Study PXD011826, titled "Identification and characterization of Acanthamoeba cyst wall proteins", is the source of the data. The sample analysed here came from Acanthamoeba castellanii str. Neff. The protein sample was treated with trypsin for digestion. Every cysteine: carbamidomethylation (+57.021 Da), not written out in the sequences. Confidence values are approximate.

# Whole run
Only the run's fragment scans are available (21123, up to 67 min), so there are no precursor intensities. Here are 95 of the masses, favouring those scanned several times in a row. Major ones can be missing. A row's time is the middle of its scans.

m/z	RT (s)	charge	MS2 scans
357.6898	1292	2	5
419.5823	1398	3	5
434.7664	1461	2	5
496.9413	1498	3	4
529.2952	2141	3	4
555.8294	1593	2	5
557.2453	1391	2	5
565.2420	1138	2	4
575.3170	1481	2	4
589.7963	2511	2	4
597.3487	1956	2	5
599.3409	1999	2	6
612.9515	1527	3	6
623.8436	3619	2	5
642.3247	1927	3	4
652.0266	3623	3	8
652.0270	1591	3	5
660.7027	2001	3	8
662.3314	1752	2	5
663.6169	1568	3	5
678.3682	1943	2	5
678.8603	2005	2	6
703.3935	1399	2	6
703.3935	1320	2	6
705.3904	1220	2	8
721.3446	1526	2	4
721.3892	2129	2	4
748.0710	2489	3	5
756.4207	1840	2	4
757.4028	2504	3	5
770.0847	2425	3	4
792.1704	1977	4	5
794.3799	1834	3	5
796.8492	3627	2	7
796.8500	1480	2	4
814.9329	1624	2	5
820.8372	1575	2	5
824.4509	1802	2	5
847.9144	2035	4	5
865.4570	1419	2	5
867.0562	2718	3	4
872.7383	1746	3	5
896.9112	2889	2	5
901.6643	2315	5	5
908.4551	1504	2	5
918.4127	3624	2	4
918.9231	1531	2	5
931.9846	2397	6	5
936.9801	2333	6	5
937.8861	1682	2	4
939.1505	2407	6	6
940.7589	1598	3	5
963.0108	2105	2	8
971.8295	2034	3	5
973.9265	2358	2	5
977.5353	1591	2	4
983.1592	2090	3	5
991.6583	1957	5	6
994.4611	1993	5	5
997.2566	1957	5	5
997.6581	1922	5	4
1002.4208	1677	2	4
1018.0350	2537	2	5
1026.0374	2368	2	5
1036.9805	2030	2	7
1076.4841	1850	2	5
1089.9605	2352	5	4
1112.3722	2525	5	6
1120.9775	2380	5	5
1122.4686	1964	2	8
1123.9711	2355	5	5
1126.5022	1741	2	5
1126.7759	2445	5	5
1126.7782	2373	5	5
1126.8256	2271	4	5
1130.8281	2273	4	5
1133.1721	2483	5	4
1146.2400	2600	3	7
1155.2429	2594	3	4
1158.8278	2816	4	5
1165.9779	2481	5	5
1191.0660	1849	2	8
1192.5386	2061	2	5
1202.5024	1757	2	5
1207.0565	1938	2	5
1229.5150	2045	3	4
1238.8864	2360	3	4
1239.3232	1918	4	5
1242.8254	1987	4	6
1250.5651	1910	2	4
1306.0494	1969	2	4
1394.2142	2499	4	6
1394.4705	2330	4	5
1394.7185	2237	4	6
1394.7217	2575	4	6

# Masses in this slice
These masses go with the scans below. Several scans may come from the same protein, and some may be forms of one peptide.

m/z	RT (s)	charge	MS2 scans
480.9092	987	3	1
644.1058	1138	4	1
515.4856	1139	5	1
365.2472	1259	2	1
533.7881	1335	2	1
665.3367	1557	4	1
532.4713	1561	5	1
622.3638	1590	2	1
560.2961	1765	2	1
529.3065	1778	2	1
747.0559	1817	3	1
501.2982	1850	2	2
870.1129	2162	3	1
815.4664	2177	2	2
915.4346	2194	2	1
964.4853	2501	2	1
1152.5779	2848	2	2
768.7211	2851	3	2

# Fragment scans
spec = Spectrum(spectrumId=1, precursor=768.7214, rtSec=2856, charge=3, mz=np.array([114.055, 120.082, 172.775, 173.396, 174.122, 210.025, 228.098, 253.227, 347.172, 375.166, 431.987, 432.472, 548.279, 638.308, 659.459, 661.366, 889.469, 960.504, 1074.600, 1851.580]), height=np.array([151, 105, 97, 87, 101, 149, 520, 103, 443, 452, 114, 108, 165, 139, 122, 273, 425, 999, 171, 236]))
Labelled peaks:
960.504  y9
228.098  b2
375.166  b3
347.172  a3
889.469  y8
661.366  y6
548.279  y5
114.055  b1
120.082  imm. F
Potential peptides:
1. (ac)-ANFSNPESVTAAIAEVLNSTAR [90%]

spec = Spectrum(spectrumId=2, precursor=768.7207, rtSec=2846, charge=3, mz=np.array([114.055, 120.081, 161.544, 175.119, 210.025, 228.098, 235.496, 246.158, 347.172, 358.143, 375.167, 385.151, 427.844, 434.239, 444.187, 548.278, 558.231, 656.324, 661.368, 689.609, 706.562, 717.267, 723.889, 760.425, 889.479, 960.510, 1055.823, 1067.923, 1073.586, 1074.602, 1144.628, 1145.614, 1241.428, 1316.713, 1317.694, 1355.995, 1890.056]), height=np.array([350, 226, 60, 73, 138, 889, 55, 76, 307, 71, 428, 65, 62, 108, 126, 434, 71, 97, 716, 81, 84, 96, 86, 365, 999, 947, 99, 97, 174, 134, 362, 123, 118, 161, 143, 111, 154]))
The same precursor as scan 1 and at about the same time. Recurring here: scan 1's b1, b2, b3, y5, y6, y8 and y9.
Labelled peaks:
889.479  y8
960.510  y9
228.098  b2
661.368  y6
548.278  y5
375.167  b3
760.425  y7
1144.628  y11
114.055  b1
347.172  a3
120.081  imm. F
1073.586  y10
1316.713  y13
444.187  b4-H2O
434.239  y4
246.158  y2
175.119  y1
558.231  b5-H2O
358.143  b3-NH3
Potential peptides:
1. (ac)-ANFSNPESVTAAIAEVLNSTAR [99%]

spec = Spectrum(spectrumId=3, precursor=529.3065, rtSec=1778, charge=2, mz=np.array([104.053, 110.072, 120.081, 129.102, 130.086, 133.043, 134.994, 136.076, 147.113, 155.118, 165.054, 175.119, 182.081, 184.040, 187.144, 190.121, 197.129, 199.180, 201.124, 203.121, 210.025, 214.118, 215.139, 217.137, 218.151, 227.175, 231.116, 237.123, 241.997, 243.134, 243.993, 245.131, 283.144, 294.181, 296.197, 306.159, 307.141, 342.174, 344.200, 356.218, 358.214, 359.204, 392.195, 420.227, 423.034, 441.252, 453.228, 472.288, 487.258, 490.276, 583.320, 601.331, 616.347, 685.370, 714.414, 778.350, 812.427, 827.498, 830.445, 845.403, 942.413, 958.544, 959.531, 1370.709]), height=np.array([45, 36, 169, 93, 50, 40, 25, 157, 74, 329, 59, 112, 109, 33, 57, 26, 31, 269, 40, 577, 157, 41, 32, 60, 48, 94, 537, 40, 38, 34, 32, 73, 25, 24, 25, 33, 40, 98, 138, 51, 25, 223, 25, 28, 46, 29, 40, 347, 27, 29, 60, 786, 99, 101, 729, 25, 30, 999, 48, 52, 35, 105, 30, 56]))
Labelled peaks:
827.498  y7
601.331  y5
714.414  y6
203.121  a2
231.116  b2
472.288  y4
199.180  internal-LI-CO
359.204  y3
344.200  b3
175.119  y1
958.544  y8
342.174  y3-NH3
227.175  internal-LI
245.131  internal-ML
217.137  internal-ML-CO
583.320  y5-H2O
356.218  internal-LIE
104.053  imm. M
243.134  internal-IE
215.139  internal-IE-CO
487.258  internal-MLIE
358.214  internal-MLI
Potential peptides:
1. VMLIEIPSR [99%]

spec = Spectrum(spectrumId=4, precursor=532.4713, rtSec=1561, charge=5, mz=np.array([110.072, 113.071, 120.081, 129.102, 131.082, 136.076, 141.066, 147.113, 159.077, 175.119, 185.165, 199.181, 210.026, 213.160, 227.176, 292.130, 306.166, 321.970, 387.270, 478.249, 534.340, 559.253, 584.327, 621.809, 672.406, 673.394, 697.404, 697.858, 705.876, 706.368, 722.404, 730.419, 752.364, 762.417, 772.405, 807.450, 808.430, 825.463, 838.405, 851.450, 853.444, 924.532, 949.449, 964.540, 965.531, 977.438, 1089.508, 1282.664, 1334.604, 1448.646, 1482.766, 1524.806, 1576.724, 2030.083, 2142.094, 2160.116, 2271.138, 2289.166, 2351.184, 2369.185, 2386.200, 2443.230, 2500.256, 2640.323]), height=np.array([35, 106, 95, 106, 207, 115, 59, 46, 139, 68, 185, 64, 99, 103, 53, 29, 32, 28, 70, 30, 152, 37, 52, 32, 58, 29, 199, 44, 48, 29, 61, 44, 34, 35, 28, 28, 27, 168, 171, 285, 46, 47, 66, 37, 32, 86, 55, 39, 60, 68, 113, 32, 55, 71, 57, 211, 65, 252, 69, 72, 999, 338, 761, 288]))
Labelled peaks:
2386.200  y19
2500.256  y21
2443.230  y20
2289.166  y18
2160.116  y17
131.082  a2
697.404  y5
185.165  internal-IV-CO
825.463  y6
534.340  y4
159.077  b2
136.076  imm. Y
213.160  internal-IV
120.081  imm. F
2369.185  y19-NH3
387.270  y3
175.119  y1
2271.138  y18-H2O
141.066  b2-H2O
2142.094  y17-H2O
584.327  y9 2+
705.876  y11 2+
924.532  y7
1282.664  y10
559.253  b11-H2O 2+
762.417  y12 2+
110.072  imm. H
292.130  internal-QY
808.430  y6-NH3
Potential peptides:
1. GTGGPEEVRDHLQDDKVQYFIVR [99%]

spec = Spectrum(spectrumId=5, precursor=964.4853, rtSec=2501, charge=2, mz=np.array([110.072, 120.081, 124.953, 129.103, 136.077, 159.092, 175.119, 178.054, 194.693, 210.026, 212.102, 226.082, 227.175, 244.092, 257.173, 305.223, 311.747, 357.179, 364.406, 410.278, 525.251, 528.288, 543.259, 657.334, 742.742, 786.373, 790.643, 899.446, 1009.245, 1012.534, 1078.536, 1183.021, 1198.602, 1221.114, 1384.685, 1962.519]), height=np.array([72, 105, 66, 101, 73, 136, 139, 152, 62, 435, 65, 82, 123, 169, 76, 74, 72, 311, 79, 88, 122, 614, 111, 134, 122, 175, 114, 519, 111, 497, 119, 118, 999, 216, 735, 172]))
Labelled peaks:
1198.602  y10
1384.685  y11
528.288  y5
899.446  y8
1012.534  y9
357.179  b3
786.373  y7
244.092  b2
175.119  y1
159.092  imm. W
657.334  y6
227.175  internal-LI
525.251  b4-H2O
543.259  b4
226.082  b2-H2O
Potential peptides:
1. ENLWWWLIEEPGQAR isolated at M+1 [99%]

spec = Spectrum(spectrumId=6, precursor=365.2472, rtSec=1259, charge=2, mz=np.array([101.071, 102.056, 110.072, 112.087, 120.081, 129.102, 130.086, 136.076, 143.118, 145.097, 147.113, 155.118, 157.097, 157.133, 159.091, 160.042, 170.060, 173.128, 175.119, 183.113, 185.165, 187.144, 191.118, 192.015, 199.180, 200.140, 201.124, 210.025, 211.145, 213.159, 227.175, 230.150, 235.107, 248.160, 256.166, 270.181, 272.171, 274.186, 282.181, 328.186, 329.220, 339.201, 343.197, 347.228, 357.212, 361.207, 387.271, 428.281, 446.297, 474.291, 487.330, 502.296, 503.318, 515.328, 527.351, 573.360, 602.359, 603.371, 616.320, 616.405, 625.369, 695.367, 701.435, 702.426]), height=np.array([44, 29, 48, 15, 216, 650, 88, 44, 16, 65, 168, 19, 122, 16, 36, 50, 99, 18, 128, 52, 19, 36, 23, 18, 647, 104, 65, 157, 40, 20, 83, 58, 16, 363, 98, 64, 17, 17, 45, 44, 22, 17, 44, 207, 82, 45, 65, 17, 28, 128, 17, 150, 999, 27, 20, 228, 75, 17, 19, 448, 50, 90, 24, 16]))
Labelled peaks:
503.318  y5
129.102  y1-H2O
199.180  a2
616.405  y6
248.160  y2
347.228  y3
147.113  y1
157.097  internal-GV
256.166  internal-GVV
130.086  y1-NH3
227.175  b2
357.212  internal-GVVT
201.124  internal-VT
270.181  internal-LGV
230.150  y2-H2O
183.113  internal-VT-H2O
446.297  y4
329.220  y3-H2O
173.128  internal-VT-CO
Potential peptides:
1. LLGVVTK [98%]

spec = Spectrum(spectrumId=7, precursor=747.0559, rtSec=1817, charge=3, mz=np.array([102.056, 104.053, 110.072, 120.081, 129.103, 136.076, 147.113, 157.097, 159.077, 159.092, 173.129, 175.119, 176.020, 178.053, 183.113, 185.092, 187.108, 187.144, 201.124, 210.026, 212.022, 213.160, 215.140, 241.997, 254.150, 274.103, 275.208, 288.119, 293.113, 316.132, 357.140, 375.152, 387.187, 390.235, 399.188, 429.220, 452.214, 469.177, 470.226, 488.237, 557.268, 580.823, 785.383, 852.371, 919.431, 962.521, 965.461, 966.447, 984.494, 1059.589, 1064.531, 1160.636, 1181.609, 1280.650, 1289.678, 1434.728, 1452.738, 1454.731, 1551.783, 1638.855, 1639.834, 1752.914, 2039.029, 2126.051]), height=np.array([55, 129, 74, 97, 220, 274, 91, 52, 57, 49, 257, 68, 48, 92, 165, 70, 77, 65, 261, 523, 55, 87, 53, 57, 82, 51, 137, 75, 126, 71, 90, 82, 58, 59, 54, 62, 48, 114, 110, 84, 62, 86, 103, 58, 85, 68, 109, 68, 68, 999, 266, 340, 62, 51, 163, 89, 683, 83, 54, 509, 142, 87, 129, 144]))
Labelled peaks:
1059.589  y9
1452.738  y12
1638.855  y14
1160.636  y10
136.076  imm. Y
201.124  b2
173.129  a2
129.103  y1-H2O
183.113  b2-H2O
1289.678  y11
2126.051  y19
275.208  y2
104.053  imm. M
2039.029  y18
293.113  internal-YE
470.226  b5-H2O
147.113  y1
1434.728  y12-H2O
580.823  y10 2+
488.237  b5
254.150  b3-H2O
375.152  internal-SADT
187.108  y3-NH3 2+
288.119  internal-ADT
316.132  internal-PSM
185.092  internal-PS
984.494  y17 2+
187.144  internal-TI-CO
390.235  y3
387.187  b4
159.077  internal-SA
102.056  imm. E
215.140  internal-TI
157.097  internal-PS-CO
274.103  internal-SAD
Potential peptides:
1. LSADTISVYETPSMQLLDKK [99%]

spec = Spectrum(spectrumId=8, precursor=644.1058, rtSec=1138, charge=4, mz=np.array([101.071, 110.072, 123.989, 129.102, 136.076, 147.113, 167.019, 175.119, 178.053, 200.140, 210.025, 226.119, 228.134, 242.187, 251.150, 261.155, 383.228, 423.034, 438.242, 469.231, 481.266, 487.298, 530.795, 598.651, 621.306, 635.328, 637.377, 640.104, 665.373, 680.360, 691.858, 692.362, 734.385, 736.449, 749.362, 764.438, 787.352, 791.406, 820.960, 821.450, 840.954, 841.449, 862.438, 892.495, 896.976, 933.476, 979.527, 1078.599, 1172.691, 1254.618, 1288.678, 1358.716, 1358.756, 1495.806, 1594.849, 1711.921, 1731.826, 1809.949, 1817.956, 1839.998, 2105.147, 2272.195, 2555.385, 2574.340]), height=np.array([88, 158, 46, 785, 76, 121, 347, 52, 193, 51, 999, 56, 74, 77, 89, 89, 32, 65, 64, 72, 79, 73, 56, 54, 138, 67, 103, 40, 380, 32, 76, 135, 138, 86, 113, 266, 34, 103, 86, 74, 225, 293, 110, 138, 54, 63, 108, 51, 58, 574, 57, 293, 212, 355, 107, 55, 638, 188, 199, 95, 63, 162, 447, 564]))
Labelled peaks:
129.102  y1-H2O
1254.618  y11
665.373  b7
1495.806  y13
841.449  y15 2+
764.438  b8
1809.949  y16
110.072  imm. H
621.306  y5
892.495  b9
734.385  y6
147.113  y1
862.438  y7
979.527  b10
1594.849  y14
637.377  a7
1839.998  b18
261.155  y2
101.071  imm. Q
820.960  b16 2+
481.266  b10-H2O 2+
691.858  y12 2+
228.134  internal-AGV
438.242  b4
933.476  y8
530.795  b11-H2O 2+
1711.921  b17
896.976  y16-NH3 2+
1078.599  b11
200.140  b2
Potential peptides:
1. KATHAGVVQSVLKPSHAQITCVNK [99%]

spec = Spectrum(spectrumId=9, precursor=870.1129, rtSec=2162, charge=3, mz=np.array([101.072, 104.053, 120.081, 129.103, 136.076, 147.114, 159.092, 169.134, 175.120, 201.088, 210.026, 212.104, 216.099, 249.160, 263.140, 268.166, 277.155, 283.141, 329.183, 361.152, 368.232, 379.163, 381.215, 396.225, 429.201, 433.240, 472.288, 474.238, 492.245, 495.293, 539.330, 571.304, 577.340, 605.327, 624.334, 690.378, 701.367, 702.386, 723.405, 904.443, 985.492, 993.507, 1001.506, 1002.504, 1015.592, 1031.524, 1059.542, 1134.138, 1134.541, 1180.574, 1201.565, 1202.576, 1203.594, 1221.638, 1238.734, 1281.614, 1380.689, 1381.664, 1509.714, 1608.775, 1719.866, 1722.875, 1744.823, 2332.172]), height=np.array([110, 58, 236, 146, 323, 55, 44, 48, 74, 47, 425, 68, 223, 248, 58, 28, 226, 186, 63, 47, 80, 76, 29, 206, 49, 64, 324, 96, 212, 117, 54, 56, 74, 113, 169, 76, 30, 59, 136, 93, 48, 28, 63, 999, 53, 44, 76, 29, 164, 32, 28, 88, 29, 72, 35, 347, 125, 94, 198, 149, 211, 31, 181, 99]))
Labelled peaks:
1002.504  y19 2+
1281.614  y11
136.076  imm. Y
249.160  a2
120.081  imm. F
277.155  b2
216.099  internal-SQ
492.245  b4
396.225  internal-QIPG
1509.714  y13
283.141  internal-PGGA
1134.541  y10
1608.775  y14
129.103  y1-H2O
1380.689  y12
495.293  internal-PGGAIV
605.327  b5
101.072  imm. Q
2332.172  y22
474.238  b4-H2O
690.378  y6
379.163  internal-YSQ
212.104  internal-PGG
433.240  y4
329.183  internal-SQI
702.386  b6
104.053  imm. M
147.114  y1
985.492  y9-H2O
361.152  internal-YSQ-H2O
993.507  y19-H2O 2+
268.166  internal-IPG
Potential peptides:
1. IYSQIPGGAIVEVFMPTDEKGQTK [99%]

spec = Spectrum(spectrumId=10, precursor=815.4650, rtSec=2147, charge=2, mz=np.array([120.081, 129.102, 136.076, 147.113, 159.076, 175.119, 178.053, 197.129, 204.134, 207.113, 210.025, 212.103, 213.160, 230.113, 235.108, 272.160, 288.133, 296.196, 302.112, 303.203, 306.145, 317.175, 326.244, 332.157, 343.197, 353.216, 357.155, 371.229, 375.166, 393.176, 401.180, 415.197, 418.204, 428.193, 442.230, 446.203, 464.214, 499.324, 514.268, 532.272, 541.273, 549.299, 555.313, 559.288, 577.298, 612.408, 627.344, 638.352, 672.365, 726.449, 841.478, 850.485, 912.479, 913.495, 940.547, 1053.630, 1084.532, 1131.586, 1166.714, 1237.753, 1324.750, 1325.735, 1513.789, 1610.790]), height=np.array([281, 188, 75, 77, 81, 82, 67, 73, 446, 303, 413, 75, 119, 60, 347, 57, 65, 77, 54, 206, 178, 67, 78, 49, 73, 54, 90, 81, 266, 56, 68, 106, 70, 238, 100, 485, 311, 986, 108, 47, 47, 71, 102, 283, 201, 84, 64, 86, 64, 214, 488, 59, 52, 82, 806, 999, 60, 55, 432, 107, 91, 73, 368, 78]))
Labelled peaks:
1053.630  y10
499.324  y5
940.547  y9
841.478  y8
446.203  b5-H2O
204.134  y2
1166.714  y11
235.108  b2
464.214  b5
207.113  a2
559.288  b6-H2O
120.081  imm. F
375.166  b4-H2O
726.449  y7
303.203  y3
577.298  b6
129.102  y1-H2O
306.145  b3
213.160  internal-IV
1237.753  y12
442.230  internal-IVDN
612.408  y6
159.076  internal-AS
326.244  internal-IIV
296.196  internal-PVV
147.113  y1
212.103  internal-ASA-H2O
343.197  internal-ASAI
197.129  internal-PV
549.299  a6
288.133  b3-H2O
230.113  internal-ASA
272.160  internal-SAI
393.176  b4
353.216  internal-PVVG
Potential peptides:
1. SFASAIIVDNLPVVGK [99%]

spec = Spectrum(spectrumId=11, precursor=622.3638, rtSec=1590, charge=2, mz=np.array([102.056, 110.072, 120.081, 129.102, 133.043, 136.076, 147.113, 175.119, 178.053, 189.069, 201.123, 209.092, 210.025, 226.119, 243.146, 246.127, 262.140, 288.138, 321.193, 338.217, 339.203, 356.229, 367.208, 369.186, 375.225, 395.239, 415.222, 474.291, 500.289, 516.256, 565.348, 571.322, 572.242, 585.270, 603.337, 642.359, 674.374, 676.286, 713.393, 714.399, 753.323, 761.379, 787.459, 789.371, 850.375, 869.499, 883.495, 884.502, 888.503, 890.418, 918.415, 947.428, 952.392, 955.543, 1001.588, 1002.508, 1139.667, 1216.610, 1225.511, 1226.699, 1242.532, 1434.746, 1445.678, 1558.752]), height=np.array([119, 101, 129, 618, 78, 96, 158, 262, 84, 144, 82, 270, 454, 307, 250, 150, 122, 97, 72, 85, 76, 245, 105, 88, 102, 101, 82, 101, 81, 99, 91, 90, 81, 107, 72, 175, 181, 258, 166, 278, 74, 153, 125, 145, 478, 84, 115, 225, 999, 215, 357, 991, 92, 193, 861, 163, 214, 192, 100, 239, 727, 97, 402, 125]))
Labelled peaks:
888.503  y8
1001.588  y9
129.102  y1-H2O
226.119  b2-NH3
243.146  b2
356.229  b3
674.374  y6
147.113  y1
787.459  y7
262.140  y2
375.225  y3
474.291  y4
565.348  y10 2+
338.217  b3-H2O
415.222  internal-TLGE(me)
339.203  b3-NH3
Potential peptides:
1. NKLTLGE(me)VLDK [75%]

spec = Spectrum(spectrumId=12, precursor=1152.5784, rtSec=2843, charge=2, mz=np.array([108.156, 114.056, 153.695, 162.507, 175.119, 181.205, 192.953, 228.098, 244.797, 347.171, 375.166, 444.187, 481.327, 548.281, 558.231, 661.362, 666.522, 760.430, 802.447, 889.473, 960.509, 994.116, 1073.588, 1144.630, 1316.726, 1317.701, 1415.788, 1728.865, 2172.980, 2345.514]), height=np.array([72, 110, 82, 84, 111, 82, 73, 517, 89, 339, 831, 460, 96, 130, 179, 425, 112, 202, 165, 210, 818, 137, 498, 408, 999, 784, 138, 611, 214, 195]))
The same neutral mass as scan 1, in a different charge state and at about the same time. The peaks in common include scan 1's b1, b2, b3, y5, y6, y8 and y9.
Labelled peaks:
1316.726  y13
375.166  b3
960.509  y9
228.098  b2
1073.588  y10
444.187  b4-H2O
661.362  y6
1144.630  y11
347.171  a3
889.473  y8
760.430  y7
558.231  b5-H2O
1415.788  y14
548.281  y5
175.119  y1
114.056  b1
Potential peptides:
1. (ac)-ANFSNPESVTAAIAEVLNSTAR [99%]

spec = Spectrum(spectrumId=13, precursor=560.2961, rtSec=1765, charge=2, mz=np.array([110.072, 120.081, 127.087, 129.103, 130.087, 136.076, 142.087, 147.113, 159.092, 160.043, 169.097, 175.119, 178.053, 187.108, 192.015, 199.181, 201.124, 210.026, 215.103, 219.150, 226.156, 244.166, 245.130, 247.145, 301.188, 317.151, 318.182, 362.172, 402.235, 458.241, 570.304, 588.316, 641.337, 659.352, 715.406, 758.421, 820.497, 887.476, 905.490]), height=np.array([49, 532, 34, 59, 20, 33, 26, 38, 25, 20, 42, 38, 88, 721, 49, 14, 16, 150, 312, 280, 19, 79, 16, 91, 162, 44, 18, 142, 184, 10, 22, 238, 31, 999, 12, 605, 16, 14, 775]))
Labelled peaks:
659.352  y6
905.490  y8
187.108  a2
758.421  y7
120.081  imm. F
215.103  b2
219.150  internal-VF-CO
588.316  y5
402.235  y4
301.188  y3
362.172  b3
247.145  internal-VF
244.166  y2
129.103  y1-H2O
147.113  y1
641.337  y6-H2O
159.092  imm. W
570.304  y5-H2O
130.087  y1-NH3
226.156  y2-H2O
318.182  internal-FVA
887.476  y8-H2O
458.241  internal-VAWT
Potential peptides:
1. DVFVAWTGPK [99%]

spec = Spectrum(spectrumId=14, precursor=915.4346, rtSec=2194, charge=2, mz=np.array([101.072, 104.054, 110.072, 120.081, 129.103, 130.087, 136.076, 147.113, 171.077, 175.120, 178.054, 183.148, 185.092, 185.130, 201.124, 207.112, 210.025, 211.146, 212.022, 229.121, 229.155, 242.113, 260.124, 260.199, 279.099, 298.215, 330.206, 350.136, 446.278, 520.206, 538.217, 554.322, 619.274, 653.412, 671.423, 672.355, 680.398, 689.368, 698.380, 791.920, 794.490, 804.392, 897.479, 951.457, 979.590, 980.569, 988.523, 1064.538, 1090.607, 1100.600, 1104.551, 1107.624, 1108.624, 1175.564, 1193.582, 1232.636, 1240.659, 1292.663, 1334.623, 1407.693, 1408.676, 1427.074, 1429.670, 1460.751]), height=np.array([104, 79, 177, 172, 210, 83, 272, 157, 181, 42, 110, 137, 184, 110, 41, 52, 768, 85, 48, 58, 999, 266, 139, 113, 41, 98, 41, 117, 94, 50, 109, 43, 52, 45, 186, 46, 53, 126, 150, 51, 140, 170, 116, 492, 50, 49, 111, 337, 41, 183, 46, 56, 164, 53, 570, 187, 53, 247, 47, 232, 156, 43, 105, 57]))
Labelled peaks:
1193.582  y9
951.457  y7
1064.538  y8
136.076  imm. Y
242.113  b3-H2O
1292.663  y10
1407.693  y11
129.103  y1-H2O
171.077  b2-H2O
120.081  imm. F
804.392  y6
147.113  y1
260.124  b3
689.368  y5
350.136  internal-AYD
260.199  y2
538.217  b5
101.072  imm. Q
446.278  y3
130.087  y1-NH3
229.121  internal-VE
1175.564  y9-H2O
619.274  b6-H2O
520.206  b5-H2O
201.124  internal-VE-CO
279.099  internal-YD
Potential peptides:
1. TSAYDVELFDQDWLK [99%]

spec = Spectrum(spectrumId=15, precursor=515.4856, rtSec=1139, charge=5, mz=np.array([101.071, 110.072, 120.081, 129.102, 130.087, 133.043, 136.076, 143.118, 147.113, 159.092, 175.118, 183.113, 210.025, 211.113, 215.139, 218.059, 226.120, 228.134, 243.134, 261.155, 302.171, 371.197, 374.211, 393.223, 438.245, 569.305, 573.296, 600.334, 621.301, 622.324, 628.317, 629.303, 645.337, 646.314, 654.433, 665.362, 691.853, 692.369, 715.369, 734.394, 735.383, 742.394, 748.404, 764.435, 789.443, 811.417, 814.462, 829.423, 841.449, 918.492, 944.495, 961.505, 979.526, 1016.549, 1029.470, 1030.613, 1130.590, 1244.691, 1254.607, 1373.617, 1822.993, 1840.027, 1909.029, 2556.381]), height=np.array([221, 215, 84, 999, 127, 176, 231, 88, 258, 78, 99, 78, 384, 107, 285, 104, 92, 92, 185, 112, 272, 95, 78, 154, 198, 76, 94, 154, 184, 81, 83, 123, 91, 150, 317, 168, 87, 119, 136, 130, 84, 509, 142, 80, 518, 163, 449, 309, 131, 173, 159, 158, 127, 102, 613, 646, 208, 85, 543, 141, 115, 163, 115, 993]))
The same neutral mass as scan 8, in a different charge state and at about the same time. Shared peaks include scan 8's b18, y1, y2, y5, y6, y11, y12 2+ and y15 2+.
Labelled peaks:
129.102  y1-H2O
1254.607  y11
147.113  y1
101.071  imm. Q
110.072  imm. H
438.245  b4
621.301  y5
133.043  imm. C(cam)
665.362  b7
1840.027  b18
961.505  b10-H2O
748.404  y13 2+
841.449  y15 2+
734.394  y6
130.087  y1-NH3
979.526  b10
1909.029  y17
1822.993  b18-NH3
261.155  y2
211.113  b4-NH3 2+
228.134  internal-AGV
691.853  y12 2+
764.435  b8
374.211  b8-NH3 2+
183.113  b2-NH3
Potential peptides:
1. KATHAGVVQSVLKPSHAQITCVNK [99%]

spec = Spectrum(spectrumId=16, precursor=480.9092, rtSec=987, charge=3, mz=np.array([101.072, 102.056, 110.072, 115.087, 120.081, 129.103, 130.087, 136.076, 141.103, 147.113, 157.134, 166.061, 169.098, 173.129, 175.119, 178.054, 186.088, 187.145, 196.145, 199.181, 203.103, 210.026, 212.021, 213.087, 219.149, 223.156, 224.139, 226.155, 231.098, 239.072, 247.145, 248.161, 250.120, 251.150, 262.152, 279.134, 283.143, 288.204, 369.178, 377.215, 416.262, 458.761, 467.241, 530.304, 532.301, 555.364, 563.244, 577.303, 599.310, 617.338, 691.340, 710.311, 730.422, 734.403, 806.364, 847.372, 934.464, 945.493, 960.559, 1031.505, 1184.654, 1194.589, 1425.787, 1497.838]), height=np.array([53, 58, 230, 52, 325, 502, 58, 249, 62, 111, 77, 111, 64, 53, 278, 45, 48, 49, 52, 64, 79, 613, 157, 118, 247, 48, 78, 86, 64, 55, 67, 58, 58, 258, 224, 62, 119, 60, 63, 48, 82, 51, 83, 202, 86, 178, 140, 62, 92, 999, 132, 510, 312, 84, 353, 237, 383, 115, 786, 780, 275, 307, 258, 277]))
Labelled peaks:
617.338  b5-H2O
1031.505  y9
934.464  y8
806.364  y7
120.081  imm. F
1194.589  y10
175.119  y1
136.076  imm. Y
219.149  a2
691.340  y6
247.145  b2
577.303  y5
102.056  imm. E
377.215  y3
Potential peptides:
1. VFYPKDNAETTR [99%]

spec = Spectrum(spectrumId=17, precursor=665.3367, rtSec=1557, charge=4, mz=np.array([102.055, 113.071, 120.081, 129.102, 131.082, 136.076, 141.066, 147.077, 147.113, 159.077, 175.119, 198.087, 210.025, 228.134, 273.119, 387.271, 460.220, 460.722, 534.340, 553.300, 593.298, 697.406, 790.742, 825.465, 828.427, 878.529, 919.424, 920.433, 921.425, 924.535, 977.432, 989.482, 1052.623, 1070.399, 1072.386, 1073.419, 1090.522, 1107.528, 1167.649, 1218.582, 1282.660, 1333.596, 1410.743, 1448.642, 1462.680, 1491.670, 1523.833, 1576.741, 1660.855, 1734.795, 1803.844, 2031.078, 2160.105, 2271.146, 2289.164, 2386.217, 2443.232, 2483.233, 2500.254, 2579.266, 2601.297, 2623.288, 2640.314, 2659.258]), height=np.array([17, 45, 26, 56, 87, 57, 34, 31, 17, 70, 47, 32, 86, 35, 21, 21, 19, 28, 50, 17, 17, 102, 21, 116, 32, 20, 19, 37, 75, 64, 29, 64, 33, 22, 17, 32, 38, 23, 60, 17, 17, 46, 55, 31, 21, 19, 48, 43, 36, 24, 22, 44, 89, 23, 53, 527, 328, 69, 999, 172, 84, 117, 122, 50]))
The same neutral mass as scan 4, at another charge and at about the same time. Shared peaks include scan 4's y6, y7, y10, y17, y18, y19, y20 and y21.
Labelled peaks:
2500.254  y21
2386.217  y19
2443.232  y20
825.465  y6
697.406  y5
2160.105  y17
131.082  a2
2601.297  y22
159.077  b2
2483.233  y21-NH3
924.535  y7
1167.649  y9
136.076  imm. Y
1410.743  y11
2289.164  y18
534.340  y4
1523.833  y12
175.119  y1
2031.078  y16
1660.855  y13
228.134  internal-VQ
141.066  b2-H2O
1052.623  y8
198.087  b3-H2O
120.081  imm. F
1734.795  b16
2271.146  y18-H2O
387.271  y3
273.119  b4
1491.670  b14
1282.660  y10
102.055  imm. E
Potential peptides:
1. GTGGPEEVRDHLQDDKVQYFIVR [99%]

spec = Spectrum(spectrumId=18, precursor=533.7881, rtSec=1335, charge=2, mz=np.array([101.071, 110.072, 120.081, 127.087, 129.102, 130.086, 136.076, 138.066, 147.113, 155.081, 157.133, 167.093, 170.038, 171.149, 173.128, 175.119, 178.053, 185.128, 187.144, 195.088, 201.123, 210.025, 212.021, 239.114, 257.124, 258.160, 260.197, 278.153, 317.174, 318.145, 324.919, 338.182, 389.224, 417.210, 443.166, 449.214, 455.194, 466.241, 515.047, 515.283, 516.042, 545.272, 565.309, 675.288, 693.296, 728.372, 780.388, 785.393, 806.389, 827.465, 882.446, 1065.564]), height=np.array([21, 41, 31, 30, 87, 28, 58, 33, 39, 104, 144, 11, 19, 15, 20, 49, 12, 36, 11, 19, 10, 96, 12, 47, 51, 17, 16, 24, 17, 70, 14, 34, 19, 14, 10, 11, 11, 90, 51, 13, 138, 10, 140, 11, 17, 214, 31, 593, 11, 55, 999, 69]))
Labelled peaks:
882.446  y7
785.393  y6
728.372  y5
157.133  a2
565.309  y4
155.081  internal-PG
466.241  y3
318.145  internal-PGY
136.076  imm. Y
175.119  y1
185.128  b2
338.182  y2
127.087  internal-PG-CO
101.071  imm. Q
417.210  internal-PGYV
449.214  y3-NH3
545.272  internal-PGYVQ
Potential peptides:
1. ALPGYVQYR [99%]

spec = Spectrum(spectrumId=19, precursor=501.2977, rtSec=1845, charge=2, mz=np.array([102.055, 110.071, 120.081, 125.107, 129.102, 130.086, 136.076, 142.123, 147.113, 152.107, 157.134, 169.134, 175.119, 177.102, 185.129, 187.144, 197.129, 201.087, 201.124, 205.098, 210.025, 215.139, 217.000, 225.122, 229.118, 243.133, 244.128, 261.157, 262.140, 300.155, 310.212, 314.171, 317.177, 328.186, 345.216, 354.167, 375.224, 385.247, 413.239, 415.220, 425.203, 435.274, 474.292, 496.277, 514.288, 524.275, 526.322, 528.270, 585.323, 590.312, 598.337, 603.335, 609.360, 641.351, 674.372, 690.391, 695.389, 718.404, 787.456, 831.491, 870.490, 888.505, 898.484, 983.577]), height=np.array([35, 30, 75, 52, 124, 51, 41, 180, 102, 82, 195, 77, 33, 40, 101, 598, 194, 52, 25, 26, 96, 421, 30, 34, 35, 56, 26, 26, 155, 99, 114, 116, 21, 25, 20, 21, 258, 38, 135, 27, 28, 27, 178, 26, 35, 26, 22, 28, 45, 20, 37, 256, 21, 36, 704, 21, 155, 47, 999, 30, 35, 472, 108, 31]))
Labelled peaks:
787.456  y7
674.372  y6
187.144  a2
888.505  y8
215.139  b2
375.224  y3
197.129  b2-H2O
474.292  y4
262.140  y2
413.239  internal-LGE(me)V
129.102  y1-H2O
314.171  internal-LGE(me)
310.212  b3-H2O
147.113  y1
300.155  internal-GE(me)V
243.133  internal-E(me)V
201.087  internal-GE(me)
130.086  y1-NH3
385.247  b4
229.118  internal-LD
870.490  y8-H2O
225.122  internal-E(me)V-H2O
415.220  internal-TLGE(me)
244.128  y2-H2O
328.186  internal-VLD
201.124  internal-LD-CO
609.360  b6-H2O
Potential peptides:
1. LTLGE(me)VLDK [40%]

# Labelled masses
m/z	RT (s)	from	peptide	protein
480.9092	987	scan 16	VFYPKDNAETTR	Cofilin/tropomyosin-type actin-binding protein (L8GFX9)
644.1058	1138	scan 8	KATHAGVVQSVLKPSHAQITCVNK	Cofilin/tropomyosin-type actin-binding protein (L8GFX9)
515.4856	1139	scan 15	KATHAGVVQSVLKPSHAQITCVNK	Cofilin/tropomyosin-type actin-binding protein (L8GFX9)
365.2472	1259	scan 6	LLGVVTK	Eukaryotic translation initiation factor 3 subunit B (L8H3E1)
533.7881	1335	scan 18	ALPGYVQYR	Transloconassociated protein subunit beta, putative (L8GTT4)
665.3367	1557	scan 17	GTGGPEEVRDHLQDDKVQYFIVR	Cofilin/tropomyosin-type actin-binding protein (L8GFX9)
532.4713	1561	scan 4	GTGGPEEVRDHLQDDKVQYFIVR	Cofilin/tropomyosin-type actin-binding protein (L8GFX9)
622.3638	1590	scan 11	NKLTLGE(me)VLDK (uncertain)	Cofilin/tropomyosin-type actin-binding protein (L8GFX9), if the peptide is right
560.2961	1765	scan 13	DVFVAWTGPK	Cofilin/tropomyosin-type actin-binding protein (L8GFX9)
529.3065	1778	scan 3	VMLIEIPSR	Eukaryotic translation initiation factor 3 subunit B (L8H3E1)
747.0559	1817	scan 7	LSADTISVYETPSMQLLDKK	Eukaryotic translation initiation factor 3 subunit B (L8H3E1)
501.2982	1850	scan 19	LTLGE(me)VLDK (only a guess)	Cofilin/tropomyosin-type actin-binding protein (L8GFX9), if the peptide is right
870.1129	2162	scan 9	IYSQIPGGAIVEVFMPTDEKGQTK	Eukaryotic translation initiation factor 3 subunit B (L8H3E1)
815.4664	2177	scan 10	SFASAIIVDNLPVVGK	Eukaryotic translation initiation factor 3 subunit B (L8H3E1)
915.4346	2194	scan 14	TSAYDVELFDQDWLK	Transloconassociated protein subunit beta, putative (L8GTT4)
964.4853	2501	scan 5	ENLWWWLIEEPGQAR isolated at M+1	Eukaryotic translation initiation factor 3 subunit B (L8H3E1)
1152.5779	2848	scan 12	(ac)-ANFSNPESVTAAIAEVLNSTAR	Cofilin/tropomyosin-type actin-binding protein (L8GFX9)
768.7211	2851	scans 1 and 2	(ac)-ANFSNPESVTAAIAEVLNSTAR	Cofilin/tropomyosin-type actin-binding protein (L8GFX9)

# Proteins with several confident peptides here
- Scans 1, 2, 4, 8, 12, 13, 15, 16 and 17: 5 peptides of Cofilin/tropomyosin-type actin-binding protein (ACA1_362580, L8GFX9). These scans cover residues 2-23, 43-87 and 96-119 of its 141 residues. Scans 11 and 19 may belong here too.
- Scans 3, 5, 6, 7, 9 and 10: 6 peptides of Eukaryotic translation initiation factor 3 subunit B (ACA1_233090, L8H3E1). These scans cover residues 39-54, 60-90, 151-165, 305-324 and 359-367 of its 687 residues.
- Scans 14 and 18: 2 peptides of Transloconassociated protein subunit beta, putative (ACA1_087560, L8GTT4). These scans cover residues 52-66 and 107-115 of its 191 residues.